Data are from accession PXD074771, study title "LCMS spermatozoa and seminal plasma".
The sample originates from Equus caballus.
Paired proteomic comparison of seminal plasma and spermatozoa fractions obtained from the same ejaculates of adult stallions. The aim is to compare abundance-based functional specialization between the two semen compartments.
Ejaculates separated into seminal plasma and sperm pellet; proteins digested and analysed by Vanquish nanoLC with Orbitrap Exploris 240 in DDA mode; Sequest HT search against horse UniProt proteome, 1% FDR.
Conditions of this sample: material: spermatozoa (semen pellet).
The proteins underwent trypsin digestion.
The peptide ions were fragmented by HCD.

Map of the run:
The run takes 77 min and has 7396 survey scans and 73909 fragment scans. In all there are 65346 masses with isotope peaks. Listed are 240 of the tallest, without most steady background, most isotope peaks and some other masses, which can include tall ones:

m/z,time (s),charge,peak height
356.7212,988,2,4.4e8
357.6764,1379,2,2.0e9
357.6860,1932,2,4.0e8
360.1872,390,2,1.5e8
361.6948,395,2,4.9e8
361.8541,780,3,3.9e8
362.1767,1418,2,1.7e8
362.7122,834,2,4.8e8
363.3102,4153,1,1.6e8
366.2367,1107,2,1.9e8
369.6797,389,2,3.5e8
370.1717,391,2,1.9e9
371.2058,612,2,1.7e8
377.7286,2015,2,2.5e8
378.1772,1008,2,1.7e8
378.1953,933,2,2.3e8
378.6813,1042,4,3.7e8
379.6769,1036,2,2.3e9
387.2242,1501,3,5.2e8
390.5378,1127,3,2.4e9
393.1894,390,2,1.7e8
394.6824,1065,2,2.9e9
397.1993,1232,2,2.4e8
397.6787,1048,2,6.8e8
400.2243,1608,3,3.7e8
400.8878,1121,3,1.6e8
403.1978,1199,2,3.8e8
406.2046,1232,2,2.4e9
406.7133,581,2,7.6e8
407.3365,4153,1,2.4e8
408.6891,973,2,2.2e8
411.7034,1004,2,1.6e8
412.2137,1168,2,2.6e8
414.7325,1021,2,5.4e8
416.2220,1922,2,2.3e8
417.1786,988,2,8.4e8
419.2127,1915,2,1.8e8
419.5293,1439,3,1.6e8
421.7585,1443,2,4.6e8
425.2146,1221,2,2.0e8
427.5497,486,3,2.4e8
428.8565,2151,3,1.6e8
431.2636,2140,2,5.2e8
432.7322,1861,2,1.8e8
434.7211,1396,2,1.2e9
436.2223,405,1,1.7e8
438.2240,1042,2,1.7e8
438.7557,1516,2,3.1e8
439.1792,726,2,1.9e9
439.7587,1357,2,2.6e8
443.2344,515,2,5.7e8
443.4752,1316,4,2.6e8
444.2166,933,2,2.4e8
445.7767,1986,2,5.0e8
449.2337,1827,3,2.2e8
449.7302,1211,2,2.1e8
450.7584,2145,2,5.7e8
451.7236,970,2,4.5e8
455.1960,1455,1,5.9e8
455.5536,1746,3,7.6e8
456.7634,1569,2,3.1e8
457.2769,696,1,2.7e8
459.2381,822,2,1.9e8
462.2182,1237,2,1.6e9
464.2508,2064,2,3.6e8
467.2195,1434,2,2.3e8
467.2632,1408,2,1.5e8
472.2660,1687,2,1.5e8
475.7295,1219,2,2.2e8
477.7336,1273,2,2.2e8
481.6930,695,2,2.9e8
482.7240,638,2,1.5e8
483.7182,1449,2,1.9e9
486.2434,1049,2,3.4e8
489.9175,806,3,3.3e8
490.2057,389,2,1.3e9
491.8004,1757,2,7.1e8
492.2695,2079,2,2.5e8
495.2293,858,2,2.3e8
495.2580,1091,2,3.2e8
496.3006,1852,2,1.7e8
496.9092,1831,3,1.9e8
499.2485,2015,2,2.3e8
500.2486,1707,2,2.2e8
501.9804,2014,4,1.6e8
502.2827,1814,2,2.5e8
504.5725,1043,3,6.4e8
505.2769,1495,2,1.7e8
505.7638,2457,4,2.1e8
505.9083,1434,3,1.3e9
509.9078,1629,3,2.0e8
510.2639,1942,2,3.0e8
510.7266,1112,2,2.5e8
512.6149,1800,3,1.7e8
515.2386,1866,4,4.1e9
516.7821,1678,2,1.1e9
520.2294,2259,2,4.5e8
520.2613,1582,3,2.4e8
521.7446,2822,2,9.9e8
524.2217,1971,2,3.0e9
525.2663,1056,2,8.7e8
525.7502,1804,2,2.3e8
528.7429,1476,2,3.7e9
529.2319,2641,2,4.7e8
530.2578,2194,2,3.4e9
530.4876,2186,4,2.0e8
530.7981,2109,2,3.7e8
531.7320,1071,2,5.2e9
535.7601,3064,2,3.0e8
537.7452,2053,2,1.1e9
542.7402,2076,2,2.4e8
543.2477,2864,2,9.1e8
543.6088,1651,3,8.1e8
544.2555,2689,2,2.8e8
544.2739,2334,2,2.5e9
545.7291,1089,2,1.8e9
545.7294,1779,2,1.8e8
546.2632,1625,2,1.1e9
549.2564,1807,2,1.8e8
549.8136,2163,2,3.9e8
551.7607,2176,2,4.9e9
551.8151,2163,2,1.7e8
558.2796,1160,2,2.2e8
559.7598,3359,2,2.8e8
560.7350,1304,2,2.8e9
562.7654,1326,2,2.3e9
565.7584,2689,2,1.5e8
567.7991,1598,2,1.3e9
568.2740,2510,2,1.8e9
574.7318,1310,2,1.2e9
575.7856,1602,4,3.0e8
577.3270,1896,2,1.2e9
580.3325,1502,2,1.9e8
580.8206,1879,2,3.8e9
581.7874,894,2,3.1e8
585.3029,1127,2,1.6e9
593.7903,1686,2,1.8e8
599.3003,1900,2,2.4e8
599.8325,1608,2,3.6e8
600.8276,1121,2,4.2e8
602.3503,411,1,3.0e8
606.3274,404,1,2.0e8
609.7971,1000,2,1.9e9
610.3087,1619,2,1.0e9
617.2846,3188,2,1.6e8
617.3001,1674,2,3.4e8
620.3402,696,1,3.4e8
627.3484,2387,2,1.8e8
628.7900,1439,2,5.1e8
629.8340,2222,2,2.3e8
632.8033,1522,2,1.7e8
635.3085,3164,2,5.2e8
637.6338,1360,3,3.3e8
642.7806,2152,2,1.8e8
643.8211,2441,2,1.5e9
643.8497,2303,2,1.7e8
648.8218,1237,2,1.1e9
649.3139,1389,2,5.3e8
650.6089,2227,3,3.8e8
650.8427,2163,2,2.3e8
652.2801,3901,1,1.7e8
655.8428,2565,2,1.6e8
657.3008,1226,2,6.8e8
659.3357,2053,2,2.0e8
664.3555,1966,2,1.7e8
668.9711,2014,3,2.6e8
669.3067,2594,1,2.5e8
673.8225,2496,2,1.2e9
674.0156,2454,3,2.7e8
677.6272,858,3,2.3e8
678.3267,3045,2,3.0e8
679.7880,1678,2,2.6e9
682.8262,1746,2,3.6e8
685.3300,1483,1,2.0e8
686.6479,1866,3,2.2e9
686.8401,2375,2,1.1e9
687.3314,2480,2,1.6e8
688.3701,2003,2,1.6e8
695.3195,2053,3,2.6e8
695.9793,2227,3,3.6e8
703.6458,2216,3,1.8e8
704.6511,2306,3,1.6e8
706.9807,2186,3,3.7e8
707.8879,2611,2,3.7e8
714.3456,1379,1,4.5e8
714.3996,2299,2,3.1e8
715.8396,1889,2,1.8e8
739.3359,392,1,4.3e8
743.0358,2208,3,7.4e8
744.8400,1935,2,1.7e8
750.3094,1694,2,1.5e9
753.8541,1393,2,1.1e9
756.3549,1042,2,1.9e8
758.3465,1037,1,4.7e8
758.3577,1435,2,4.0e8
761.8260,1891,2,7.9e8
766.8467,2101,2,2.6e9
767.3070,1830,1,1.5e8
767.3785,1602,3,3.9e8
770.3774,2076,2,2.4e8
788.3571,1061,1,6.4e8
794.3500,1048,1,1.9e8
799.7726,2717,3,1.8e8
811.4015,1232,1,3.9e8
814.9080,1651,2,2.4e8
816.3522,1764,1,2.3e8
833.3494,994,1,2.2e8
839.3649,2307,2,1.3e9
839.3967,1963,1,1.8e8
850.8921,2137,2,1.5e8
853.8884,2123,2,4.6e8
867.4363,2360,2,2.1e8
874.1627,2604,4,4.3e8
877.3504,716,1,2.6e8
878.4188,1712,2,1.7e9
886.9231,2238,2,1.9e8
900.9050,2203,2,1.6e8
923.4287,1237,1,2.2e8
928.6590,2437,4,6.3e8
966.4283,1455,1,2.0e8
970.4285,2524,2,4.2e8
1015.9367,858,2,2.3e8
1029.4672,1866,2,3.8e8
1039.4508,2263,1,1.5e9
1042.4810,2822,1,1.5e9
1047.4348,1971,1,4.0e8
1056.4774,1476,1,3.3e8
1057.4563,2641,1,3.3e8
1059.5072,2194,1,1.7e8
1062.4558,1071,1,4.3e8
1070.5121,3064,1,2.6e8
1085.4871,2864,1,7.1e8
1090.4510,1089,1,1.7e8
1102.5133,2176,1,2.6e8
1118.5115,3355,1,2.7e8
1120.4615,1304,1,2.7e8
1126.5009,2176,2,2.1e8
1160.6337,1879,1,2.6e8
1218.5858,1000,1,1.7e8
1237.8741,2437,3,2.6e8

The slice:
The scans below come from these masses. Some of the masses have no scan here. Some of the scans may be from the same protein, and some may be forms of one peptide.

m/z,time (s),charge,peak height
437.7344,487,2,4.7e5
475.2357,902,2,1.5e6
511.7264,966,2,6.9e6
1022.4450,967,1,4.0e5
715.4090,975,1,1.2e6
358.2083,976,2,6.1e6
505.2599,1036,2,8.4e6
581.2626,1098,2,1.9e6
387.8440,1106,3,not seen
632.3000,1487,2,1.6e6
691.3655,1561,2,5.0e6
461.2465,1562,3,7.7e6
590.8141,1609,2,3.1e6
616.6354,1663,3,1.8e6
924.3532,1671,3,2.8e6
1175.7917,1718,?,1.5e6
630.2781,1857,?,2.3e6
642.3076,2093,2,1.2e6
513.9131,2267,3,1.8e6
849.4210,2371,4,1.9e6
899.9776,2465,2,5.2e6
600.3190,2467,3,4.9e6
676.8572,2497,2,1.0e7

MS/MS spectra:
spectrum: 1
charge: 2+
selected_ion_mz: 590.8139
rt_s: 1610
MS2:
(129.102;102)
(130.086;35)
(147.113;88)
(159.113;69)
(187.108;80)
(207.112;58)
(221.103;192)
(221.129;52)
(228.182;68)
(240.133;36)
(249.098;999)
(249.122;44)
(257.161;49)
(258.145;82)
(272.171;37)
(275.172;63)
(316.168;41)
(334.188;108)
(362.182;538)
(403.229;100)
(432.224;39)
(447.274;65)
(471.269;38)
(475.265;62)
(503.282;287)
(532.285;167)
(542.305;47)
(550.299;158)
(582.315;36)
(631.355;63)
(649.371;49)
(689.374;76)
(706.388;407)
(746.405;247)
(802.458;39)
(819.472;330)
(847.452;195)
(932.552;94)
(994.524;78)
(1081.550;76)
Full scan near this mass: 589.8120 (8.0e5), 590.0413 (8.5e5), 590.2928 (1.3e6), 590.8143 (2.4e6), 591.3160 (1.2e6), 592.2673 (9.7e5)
Rank 1: VSFTGSVPTGTK (99%)
Source protein: 4-trimethylaminobutyraldehyde dehydrogenase (A0A9L0S1T3)
Peak annotations: y5 503.282; y8 746.405; y9 847.452; y1-H2O 129.102; y1 147.113; b2 187.108; y10 994.524; y11 1081.550; a2 159.113; b3-H2O 316.168; y1-NH3 130.086

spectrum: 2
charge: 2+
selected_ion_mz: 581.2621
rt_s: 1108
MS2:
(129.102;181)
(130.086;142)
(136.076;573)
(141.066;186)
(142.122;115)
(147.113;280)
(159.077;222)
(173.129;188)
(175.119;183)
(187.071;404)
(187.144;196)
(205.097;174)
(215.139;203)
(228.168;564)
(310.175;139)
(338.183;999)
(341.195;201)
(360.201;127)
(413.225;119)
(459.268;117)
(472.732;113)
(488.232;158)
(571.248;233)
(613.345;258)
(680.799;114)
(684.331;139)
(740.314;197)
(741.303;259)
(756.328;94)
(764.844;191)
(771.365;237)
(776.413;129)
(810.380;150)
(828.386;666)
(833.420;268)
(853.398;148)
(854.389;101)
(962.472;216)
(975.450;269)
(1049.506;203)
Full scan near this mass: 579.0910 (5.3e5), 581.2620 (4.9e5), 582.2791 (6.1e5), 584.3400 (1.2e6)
Rank 1: GEFGSIDDGHK (99%)
Source protein: Disintegrin and metalloproteinase domain-containing protein 5-like (A0A3Q2LQL9)
Peak annotations: y8 828.386; b2 187.071; y1 147.113; y9 975.450; y7 771.365; y5 571.248; a2 159.077; y3 341.195; y1-H2O 129.102; y9^2 488.232; y8-H2O 810.380; y1-NH3 130.086; y6 684.331
Probably mixed in: LSEGYSIHTR [z=2] - y1 175.119; y3 413.225; y5 613.345; y8 962.472; y9 1049.506

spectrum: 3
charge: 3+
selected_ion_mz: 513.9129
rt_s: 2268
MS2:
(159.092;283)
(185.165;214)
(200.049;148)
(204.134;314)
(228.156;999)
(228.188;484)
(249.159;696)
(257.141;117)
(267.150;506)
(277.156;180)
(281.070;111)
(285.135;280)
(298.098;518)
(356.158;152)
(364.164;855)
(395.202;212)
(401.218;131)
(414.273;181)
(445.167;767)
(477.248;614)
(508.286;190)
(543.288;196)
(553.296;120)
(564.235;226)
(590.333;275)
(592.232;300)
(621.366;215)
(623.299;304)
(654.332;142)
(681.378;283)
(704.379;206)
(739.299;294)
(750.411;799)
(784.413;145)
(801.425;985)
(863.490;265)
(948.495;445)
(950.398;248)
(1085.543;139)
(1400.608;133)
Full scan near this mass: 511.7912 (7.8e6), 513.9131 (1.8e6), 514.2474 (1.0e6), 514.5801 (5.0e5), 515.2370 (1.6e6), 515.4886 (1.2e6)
Rank 1: FFC[+57.0215]HFPNLLC[+57.0215]GK (99%)
Source protein: Disintegrin and metalloproteinase domain-containing protein 5-like (A0A3Q2LQL9)
Peak annotations: y7 801.425; y3 364.164; internal FC[+57.0215]H 445.167; y4 477.248; internal C[+57.0215]H 298.098; a2 267.150; y8 948.495; y2 204.134; y10^2 623.299; b4 592.232; b5 739.299; internal HF 285.135; y5 590.333; b7 950.398; a4 564.235; y6 704.379; y9^2 543.288; y7-NH3 784.413; y9 1085.543; y7^2 401.218; internal HF-CO 257.141

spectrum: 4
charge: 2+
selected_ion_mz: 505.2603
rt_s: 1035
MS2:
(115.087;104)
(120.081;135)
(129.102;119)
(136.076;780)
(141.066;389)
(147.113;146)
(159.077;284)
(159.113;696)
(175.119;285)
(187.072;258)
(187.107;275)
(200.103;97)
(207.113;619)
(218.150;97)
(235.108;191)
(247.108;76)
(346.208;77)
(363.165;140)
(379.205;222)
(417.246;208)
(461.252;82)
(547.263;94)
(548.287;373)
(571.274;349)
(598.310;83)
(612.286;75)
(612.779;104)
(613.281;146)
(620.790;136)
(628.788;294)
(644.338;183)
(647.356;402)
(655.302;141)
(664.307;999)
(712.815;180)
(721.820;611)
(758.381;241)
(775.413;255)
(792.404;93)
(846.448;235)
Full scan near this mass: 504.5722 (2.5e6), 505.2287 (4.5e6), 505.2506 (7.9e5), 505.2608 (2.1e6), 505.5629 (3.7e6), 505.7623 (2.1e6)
Rank 1: YAQVMAQAK (99%)
Source protein: Phosphoglycerate kinase 2 (PGK2, Q8MIF7)
Peak annotations: b6 664.307; Y immonium 136.076; a2 207.113; y6 647.356; y5 548.287; y7 775.413; y7-NH3 758.381; y8 846.448; y4 417.246; b2 235.108; y1 147.113; b3 363.165; y1-H2O 129.102; y2 218.150; internal AQ 200.103; y3 346.208

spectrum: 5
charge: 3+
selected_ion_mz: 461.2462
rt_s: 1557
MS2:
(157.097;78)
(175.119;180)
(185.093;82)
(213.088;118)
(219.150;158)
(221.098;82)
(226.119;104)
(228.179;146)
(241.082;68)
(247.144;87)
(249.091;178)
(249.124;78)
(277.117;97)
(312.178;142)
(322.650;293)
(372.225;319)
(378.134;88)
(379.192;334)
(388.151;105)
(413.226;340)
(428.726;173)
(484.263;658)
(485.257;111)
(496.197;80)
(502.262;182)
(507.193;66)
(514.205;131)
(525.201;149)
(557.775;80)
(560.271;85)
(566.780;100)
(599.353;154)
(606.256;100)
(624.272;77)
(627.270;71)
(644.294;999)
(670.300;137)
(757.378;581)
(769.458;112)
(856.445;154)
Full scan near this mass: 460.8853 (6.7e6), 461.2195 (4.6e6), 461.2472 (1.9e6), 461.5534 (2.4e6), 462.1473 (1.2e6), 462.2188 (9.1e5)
Rank 1: AHSSMVGINLPQK (90%)
Source protein: Phosphoglycerate kinase 2 (PGK2, Q8MIF7)
Peak annotations: y3 372.225; y5 599.353; b7 670.300; b5 514.205; y7 769.458; b5-H2O 496.197
Probably mixed in: M[+15.9949]TEFVLC[+57.0215]ATHR [z=3] - y1 175.119; b2 249.091; y2 312.178; b3 378.134; y3 413.226; y4 484.263; b4 525.201; b5 624.272; y5 644.294; y6 757.378; y7 856.445

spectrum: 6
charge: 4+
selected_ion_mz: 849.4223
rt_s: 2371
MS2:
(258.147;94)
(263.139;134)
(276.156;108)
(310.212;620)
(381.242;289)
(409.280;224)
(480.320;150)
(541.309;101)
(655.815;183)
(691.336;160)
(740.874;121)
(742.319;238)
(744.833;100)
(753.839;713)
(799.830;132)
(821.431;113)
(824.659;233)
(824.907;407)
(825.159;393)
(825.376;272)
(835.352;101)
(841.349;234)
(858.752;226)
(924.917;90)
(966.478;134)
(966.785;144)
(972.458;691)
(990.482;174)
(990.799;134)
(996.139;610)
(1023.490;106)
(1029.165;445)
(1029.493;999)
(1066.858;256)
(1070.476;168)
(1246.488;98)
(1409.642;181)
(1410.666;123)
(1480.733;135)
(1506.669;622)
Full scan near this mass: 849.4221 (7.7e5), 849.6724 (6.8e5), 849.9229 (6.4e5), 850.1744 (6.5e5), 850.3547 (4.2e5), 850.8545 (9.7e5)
Rank 1: VPLVAPEDLRDDIIENVPTTHTQEYSGEEK (90%)
Source protein: Protein arginine N-methyltransferase 5 (PRMT5, A0A9L0R0C4)
Peak annotations: y18-NH3^2 1029.493; y13^2 753.839; y25^3 972.458; y13 1506.669; b3 310.212; y26^3 996.139; y27^3 1029.165; y29^4 M+1 824.907; y29^4 M+2 825.159; y28^3 1066.858; y7 841.349; y29^4 824.659; y22^3 858.752; b4 409.280; y12 1409.642; y9 1070.476; b5 480.320; b8 821.431; y2 276.156; y13-H2O^2 744.833; y2-H2O 258.147; y16^2 924.917

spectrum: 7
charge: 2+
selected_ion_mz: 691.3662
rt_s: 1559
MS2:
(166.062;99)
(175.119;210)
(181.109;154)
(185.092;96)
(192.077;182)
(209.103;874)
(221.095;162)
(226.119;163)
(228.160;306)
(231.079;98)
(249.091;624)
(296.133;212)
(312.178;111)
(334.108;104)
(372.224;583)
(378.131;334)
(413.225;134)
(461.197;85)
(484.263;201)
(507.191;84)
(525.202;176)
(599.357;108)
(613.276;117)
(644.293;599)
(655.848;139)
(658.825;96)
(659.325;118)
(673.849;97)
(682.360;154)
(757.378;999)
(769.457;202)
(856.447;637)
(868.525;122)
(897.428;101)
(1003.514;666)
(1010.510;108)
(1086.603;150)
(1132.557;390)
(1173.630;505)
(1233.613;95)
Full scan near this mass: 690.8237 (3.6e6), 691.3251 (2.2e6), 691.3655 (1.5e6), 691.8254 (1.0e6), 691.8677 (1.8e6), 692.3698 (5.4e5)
The same neutral mass as scan 5, at another charge and at about the same time. The peaks in common include scan 5's y3, y5 and y7.
Rank 1: AHSSMVGINLPQK (99%)
Source protein: Phosphoglycerate kinase 2 (PGK2, Q8MIF7)
Peak annotations: b2 209.103; y3 372.224; y11 1173.630; b3 296.133; y7 769.457; parent-H2O^2 682.360; a2 181.109; y10 1086.603; y12^2 655.848; y8 868.525; b6 613.276; b10 1010.510; y5 599.357; b9 897.428
Probably mixed in: M[+15.9949]TEFVLC[+57.0215]ATHR [z=2] - y1 175.119; b2 249.091; y2 312.178; b3 378.131; y3 413.225; y4 484.263; b4 525.202; y5 644.293; y6 757.378; y7 856.447; y8 1003.514; y9 1132.557; y10 1233.613

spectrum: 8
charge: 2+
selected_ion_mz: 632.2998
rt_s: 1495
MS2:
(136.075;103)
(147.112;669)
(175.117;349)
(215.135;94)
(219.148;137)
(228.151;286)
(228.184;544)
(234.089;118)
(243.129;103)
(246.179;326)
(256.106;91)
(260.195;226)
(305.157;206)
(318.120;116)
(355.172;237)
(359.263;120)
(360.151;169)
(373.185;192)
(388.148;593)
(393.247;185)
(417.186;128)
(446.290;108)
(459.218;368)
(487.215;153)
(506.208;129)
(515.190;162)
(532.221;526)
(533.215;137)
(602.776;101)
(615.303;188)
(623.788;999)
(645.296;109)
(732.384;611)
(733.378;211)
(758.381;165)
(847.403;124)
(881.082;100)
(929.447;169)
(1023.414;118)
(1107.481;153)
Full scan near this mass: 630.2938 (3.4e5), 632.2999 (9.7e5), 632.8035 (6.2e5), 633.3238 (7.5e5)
Rank 1: RMEDLLGNC[+57.0215]R (99%)
Source protein: Beta-defensin (A0A3Q2GYV2)
Peak annotations: parent-NH3^2 623.788; y6 732.384; b4 532.221; y1 175.117; b8 929.447; b6 758.381; b4-NH3 515.190; y9 1107.481; y4 506.208; b3 417.186; y7 847.403; y2-NH3 318.120; b5 645.296

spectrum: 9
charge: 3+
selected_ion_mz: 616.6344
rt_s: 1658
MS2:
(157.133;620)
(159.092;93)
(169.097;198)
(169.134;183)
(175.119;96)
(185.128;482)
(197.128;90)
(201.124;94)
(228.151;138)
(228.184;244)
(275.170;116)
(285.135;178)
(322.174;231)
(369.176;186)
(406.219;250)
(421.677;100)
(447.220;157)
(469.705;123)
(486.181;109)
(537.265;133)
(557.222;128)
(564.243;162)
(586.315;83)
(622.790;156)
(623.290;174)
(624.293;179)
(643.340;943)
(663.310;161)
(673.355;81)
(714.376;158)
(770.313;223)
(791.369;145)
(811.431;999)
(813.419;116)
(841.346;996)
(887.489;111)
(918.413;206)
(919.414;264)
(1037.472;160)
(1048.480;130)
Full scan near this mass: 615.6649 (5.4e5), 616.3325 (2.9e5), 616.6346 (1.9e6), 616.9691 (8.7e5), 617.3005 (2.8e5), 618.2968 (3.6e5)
Rank 1: FHPDTGDAPVPAPVGDQK (99%)
Source protein: Nucleobindin-1 (NUCB1, A0A3Q2KN19)
Peak annotations: y8 811.431; b8 841.346; y6 643.340; y8^2 406.219; y6^2 322.174; b7 770.313; internal AP 169.097; internal PVGD 369.176; internal PV-CO 169.134; b2 285.135; b10 1037.472; y7 714.376; y4 447.220; internal PAPVGD 537.265; internal PDTGDA 557.222; b9^2 469.705; y2 275.170; internal PDTGD 486.181; internal PV 197.128

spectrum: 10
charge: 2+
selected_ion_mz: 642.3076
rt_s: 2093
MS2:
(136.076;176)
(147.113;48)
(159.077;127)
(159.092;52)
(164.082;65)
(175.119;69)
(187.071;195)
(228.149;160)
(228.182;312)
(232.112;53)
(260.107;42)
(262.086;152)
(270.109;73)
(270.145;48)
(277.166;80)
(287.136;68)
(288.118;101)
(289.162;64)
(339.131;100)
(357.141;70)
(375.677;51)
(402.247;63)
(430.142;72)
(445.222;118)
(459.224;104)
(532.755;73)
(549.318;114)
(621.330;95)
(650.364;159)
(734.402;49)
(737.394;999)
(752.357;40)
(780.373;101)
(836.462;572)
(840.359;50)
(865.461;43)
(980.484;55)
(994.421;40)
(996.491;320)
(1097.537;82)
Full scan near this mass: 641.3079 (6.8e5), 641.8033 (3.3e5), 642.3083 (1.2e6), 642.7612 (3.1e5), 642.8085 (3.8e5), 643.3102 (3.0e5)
Rank 1: DATC[+57.0215]VSTFLNR (99%)
Source protein: Disintegrin and metalloproteinase domain-containing protein 5-like (A0A3Q2LQL9)
Peak annotations: y6 737.394; y7 836.462; y8 996.491; b2 187.071; y5 650.364; internal TC[+57.0215] 262.086; a2 159.077; y4 549.318; b3 288.118; y9 1097.537; b3-H2O 270.109; b4-H2O 430.142; y1 175.119; y2 289.162; y3 402.247; internal C[+57.0215]V-CO 232.112; internal C[+57.0215]V 260.107

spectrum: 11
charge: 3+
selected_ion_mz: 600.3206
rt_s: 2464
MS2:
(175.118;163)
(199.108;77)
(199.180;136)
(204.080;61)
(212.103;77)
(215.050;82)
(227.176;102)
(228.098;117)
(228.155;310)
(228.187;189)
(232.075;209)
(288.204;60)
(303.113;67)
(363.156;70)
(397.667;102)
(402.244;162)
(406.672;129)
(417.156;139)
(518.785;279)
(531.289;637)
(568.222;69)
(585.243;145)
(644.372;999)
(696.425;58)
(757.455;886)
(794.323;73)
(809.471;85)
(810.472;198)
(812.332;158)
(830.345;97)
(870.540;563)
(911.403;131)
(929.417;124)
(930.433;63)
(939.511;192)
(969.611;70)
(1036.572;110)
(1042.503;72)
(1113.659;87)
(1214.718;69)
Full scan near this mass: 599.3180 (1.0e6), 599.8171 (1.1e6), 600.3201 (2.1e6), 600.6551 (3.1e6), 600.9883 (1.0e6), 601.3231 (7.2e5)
Rank 1: AC[+57.0215]ANPATGSVILLENLR (99%)
Source protein: Phosphoglycerate kinase 2 (PGK2, Q8MIF7)
Peak annotations: y5 644.372; y6 757.455; y4 531.289; y7 870.540; b2 232.075; y1 175.118; y3 402.244; b9-H2O 812.332; b6 585.243; b4 417.156; internal IL-CO 199.180; b10-H2O 911.403; b10 929.417; internal IL 227.176; b9 830.345; y10 1113.659; internal NP 212.103; b11 1042.503; y8 969.611; y11 1214.718; b6-NH3 568.222; b3 303.113; a2 204.080; y2 288.204

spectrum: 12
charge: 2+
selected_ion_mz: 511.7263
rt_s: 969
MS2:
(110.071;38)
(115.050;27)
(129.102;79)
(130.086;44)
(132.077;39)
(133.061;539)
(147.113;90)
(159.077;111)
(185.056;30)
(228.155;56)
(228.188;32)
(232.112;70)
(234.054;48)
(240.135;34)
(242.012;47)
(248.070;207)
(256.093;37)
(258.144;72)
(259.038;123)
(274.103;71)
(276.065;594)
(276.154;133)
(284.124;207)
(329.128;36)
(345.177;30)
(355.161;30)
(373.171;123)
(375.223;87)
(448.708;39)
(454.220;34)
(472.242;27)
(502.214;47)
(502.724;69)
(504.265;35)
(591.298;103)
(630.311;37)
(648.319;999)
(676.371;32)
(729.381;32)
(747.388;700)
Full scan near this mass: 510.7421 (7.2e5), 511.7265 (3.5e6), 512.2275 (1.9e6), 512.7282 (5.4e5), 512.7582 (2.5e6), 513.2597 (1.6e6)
Rank 1: DC[+57.0215]VGSEVEK (99%)
Source protein: Phosphoglycerate kinase 2 (PGK2, Q8MIF7)
Peak annotations: y6 648.319; y7 747.388; b2 276.065; a2 248.070; y2 276.154; internal VGSE 373.171; y5 591.298; y1 147.113; y3 375.223; y1-H2O 129.102; y2-H2O 258.144; internal GSE 274.103; parent-H2O^2 502.724; y1-NH3 130.086; y6-H2O 630.311; internal GSE-H2O 256.093; y4 504.265; y7-H2O 729.381

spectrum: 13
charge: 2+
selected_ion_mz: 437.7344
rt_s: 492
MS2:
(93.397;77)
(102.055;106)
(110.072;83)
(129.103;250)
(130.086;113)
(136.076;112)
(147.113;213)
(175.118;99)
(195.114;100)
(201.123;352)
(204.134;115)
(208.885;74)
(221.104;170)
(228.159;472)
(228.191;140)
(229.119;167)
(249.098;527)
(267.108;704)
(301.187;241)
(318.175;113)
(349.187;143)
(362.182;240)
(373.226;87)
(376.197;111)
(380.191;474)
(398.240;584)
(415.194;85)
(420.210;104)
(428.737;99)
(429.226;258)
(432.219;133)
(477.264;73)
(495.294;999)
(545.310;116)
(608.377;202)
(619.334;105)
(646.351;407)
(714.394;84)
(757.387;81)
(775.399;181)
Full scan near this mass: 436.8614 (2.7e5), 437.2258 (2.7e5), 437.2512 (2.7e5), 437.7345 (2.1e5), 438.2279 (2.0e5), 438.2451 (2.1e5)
Rank 1: VETINNGK (99%)
Source protein: 4-trimethylaminobutyraldehyde dehydrogenase (A0A9L0S1T3)
Peak annotations: y6 646.351; a2 201.123; parent-NH3^2 429.226; y1-H2O 129.103; y1 147.113; y7 775.399; b2 229.119; y4 432.219; y5 545.310; y2 204.134; y1-NH3 130.086; y3 318.175; E immonium 102.055; y4-NH3 415.194; y7-H2O 757.387
Probably mixed in: EHLPPPGK [z=2] - b2 267.108; y3 301.187; b3 380.191; y4 398.240; y5 495.294; y6 608.377

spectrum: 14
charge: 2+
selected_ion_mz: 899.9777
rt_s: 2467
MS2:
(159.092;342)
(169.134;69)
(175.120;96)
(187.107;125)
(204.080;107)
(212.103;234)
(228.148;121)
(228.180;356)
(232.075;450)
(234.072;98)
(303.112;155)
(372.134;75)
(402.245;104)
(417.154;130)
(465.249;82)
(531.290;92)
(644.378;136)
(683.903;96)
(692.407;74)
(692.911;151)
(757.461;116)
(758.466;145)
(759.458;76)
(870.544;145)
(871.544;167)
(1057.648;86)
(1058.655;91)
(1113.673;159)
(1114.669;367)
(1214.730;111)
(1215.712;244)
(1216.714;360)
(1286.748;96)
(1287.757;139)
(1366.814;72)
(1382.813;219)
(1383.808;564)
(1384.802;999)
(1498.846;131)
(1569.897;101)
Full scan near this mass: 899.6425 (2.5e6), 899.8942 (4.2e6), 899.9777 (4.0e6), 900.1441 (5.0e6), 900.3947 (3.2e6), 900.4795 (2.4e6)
The same neutral mass as scan 11, in a different charge state and at about the same time. Shared peaks include that scan's y1, y3, y4, y5, y6, y7, y10 and y11.
Rank 1: AC[+57.0215]ANPATGSVILLENLR (99%)
Source protein: Phosphoglycerate kinase 2 (PGK2, Q8MIF7)
Peak annotations: b2 232.075; y13 1382.813; y10 1113.673; b3 303.112; y7 870.544; y5 644.378; b4 417.154; y6 757.461; y11 1214.730; a2 204.080; y3 402.245; y1 175.120; y4 531.290

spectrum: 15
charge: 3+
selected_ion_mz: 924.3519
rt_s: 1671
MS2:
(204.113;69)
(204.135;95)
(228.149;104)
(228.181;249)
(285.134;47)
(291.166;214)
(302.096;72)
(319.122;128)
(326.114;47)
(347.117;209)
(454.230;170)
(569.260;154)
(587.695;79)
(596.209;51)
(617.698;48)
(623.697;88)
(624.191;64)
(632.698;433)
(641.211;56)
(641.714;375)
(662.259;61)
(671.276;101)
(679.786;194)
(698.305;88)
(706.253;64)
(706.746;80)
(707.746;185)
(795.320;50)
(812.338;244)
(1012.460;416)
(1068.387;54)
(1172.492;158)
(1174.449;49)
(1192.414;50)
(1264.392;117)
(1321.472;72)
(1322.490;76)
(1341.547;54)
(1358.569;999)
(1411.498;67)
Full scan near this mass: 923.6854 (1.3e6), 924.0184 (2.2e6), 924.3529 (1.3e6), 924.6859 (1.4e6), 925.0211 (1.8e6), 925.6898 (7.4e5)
Rank 1: no confident match

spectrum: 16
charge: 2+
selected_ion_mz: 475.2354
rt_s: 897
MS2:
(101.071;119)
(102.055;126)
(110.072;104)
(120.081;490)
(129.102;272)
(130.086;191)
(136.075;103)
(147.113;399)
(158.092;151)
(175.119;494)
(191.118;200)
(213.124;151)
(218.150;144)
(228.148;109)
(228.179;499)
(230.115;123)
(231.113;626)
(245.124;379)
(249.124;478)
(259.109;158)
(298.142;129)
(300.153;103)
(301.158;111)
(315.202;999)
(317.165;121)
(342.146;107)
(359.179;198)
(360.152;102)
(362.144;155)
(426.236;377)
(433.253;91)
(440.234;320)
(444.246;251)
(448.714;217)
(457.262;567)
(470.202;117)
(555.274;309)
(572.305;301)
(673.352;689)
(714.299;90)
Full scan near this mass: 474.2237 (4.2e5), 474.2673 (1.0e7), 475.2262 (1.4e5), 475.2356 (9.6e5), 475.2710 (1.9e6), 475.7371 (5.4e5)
Rank 1: EFTQEPAK (99%)
Source protein: Protein arginine N-methyltransferase 5 (PRMT5, A0A9L0R0C4)
Peak annotations: y3 315.202; y6 673.352; F immonium 120.081; a2 249.124; y1 147.113; y4-H2O 426.236; y5-NH3 555.274; y5 572.305; y1-H2O 129.102; y4 444.246; y1-NH3 130.086; b2-H2O 259.109; y2 218.150; internal EPA 298.142; a1 102.055; internal TQ 230.115; Q immonium 101.071; b3-H2O 360.152

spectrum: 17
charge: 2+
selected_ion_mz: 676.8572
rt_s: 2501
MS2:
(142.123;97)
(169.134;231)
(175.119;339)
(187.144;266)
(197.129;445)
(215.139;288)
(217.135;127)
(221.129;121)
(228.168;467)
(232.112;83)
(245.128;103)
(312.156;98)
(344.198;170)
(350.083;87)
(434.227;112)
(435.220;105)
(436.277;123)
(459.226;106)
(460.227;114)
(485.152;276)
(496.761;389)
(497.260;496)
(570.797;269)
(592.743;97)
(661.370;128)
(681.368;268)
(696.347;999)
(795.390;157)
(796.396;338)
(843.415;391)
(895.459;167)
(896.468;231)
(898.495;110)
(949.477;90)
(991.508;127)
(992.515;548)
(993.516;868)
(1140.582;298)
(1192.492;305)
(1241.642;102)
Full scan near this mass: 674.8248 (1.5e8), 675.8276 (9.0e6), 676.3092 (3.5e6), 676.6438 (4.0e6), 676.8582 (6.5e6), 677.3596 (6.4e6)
Rank 1: ITFPVDFVTADK (90%)
Source protein: Phosphoglycerate kinase 2 (PGK2, Q8MIF7)
Peak annotations: b2-H2O 197.129; b2 215.139; a2 187.144; b3-H2O 344.198; y7 795.390; y9 991.508; y4 434.227

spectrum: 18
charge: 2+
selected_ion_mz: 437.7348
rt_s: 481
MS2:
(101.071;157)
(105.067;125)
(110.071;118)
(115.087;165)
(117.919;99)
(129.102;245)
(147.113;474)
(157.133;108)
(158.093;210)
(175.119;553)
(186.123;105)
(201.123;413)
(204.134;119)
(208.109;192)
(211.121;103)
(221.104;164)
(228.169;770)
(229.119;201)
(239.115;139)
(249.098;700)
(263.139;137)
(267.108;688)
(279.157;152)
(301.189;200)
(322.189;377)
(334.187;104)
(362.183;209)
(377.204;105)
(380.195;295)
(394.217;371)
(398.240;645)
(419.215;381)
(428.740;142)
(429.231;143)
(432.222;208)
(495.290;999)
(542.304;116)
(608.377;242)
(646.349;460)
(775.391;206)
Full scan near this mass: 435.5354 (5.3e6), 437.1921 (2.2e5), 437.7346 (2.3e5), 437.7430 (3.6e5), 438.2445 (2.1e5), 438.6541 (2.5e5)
The same precursor as scan 13 and at about the same time. Recurring here: scan 13's b2, y1, y2, y4, y6 and y7.
Rank 1: VETINNGK (98%)
Source protein: 4-trimethylaminobutyraldehyde dehydrogenase (A0A9L0S1T3)
Peak annotations: y1 147.113; y6 646.349; a2 201.123; y1-H2O 129.102; y4 432.222; y7 775.391; b2 229.119; y2 204.134; y2-H2O 186.123
Probably mixed in: EHLPPPGK [z=2] - b2 267.108; y3 301.189; b3 380.195; y4 398.240; y5 495.290; y6 608.377

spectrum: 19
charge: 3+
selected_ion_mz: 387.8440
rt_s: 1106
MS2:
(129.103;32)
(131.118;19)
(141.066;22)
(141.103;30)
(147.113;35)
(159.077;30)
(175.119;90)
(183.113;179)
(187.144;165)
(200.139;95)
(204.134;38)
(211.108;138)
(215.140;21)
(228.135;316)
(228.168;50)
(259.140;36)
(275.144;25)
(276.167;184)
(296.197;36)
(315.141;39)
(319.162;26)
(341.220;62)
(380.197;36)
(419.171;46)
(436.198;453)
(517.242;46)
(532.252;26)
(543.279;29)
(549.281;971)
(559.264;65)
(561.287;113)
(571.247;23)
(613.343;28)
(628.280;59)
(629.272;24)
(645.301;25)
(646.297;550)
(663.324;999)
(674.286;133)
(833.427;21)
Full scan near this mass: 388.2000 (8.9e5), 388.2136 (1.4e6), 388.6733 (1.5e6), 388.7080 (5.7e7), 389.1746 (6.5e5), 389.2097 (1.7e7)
Rank 1: GEFGSIDDGHK (60%)
Source protein: Disintegrin and metalloproteinase domain-containing protein 5-like (A0A3Q2LQL9), if the peptide is right
Peak annotations: y1 147.113; y1-H2O 129.103; a2 159.077; y5 571.247

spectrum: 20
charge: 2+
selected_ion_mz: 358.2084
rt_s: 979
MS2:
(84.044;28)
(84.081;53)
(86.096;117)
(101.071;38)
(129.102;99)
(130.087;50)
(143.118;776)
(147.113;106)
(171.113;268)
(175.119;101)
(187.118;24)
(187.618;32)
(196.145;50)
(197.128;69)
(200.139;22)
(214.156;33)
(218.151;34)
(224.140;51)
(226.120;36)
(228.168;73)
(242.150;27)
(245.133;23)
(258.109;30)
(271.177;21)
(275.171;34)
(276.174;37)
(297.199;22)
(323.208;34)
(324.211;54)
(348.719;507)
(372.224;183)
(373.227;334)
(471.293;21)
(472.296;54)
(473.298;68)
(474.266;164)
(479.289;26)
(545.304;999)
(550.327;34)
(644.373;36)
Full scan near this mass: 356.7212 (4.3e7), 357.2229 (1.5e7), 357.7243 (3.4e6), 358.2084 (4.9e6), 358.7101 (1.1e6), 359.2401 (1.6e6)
Rank 1: AVADAIR (85%)
Source protein: T-complex protein 1 subunit delta (CCT4, F6Z6Q7)
Peak annotations: y5 545.304; a2 143.118; b2 171.113; y4 474.266; L/I immonium 86.096; y1 175.119; b3-H2O 224.140; y6 644.373; a3 214.156; internal ADA 258.109; b3 242.150; y2-NH3 271.177

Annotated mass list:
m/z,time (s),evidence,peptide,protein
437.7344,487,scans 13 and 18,VETINNGK,4-trimethylaminobutyraldehyde dehydrogenase (A0A9L0S1T3)
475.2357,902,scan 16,EFTQEPAK,PRMT5
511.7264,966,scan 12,DC[+57.0215]VGSEVEK,PGK2
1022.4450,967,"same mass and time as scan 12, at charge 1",DC[+57.0215]VGSEVEK,PGK2
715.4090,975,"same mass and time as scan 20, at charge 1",AVADAIR,CCT4
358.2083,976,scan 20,AVADAIR,CCT4
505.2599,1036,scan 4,YAQVMAQAK,PGK2
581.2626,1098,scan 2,GEFGSIDDGHK,Disintegrin and metalloproteinase domain-containing protein 5-like (A0A3Q2LQL9)
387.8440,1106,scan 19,GEFGSIDDGHK (uncertain),"Disintegrin and metalloproteinase domain-containing protein 5-like (A0A3Q2LQL9), if the peptide is right"
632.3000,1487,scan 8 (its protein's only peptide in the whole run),RMEDLLGNC[+57.0215]R,Beta-defensin (A0A3Q2GYV2) (rests on one peptide)
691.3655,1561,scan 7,AHSSMVGINLPQK,PGK2
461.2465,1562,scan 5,AHSSMVGINLPQK,PGK2
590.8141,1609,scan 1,VSFTGSVPTGTK,4-trimethylaminobutyraldehyde dehydrogenase (A0A9L0S1T3)
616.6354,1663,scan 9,FHPDTGDAPVPAPVGDQK,NUCB1
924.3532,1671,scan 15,unassigned,-
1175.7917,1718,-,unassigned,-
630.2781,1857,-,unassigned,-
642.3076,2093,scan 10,DATC[+57.0215]VSTFLNR,Disintegrin and metalloproteinase domain-containing protein 5-like (A0A3Q2LQL9)
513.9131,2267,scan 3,FFC[+57.0215]HFPNLLC[+57.0215]GK,Disintegrin and metalloproteinase domain-containing protein 5-like (A0A3Q2LQL9)
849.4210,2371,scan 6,VPLVAPEDLRDDIIENVPTTHTQEYSGEEK,PRMT5
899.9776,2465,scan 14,AC[+57.0215]ANPATGSVILLENLR,PGK2
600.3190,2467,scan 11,AC[+57.0215]ANPATGSVILLENLR,PGK2
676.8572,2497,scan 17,ITFPVDFVTADK,PGK2

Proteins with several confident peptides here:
- Scans 1, 13 and 18: 2 peptides of 4-trimethylaminobutyraldehyde dehydrogenase (A0A9L0S1T3). These scans cover residues 118-125 and 252-263 of its 524 residues.
- Scans 2, 3 and 10: 3 peptides of Disintegrin and metalloproteinase domain-containing protein 5-like (A0A3Q2LQL9). These scans cover residues 532-543, 568-578 and 663-673 of its 750 residues. Scan 19 may belong here too.
- Scans 4, 5, 7, 11, 12, 14 and 17: 5 peptides of Phosphoglycerate kinase 2 (PGK2, Q8MIF7). These scans cover residues 98-123, 172-184, 280-291 and 324-332 of its 417 residues.
- Scans 6 and 16: 2 peptides of Protein arginine N-methyltransferase 5 (PRMT5, A0A9L0R0C4). These scans cover residues 53-60 and 155-184 of its 636 residues.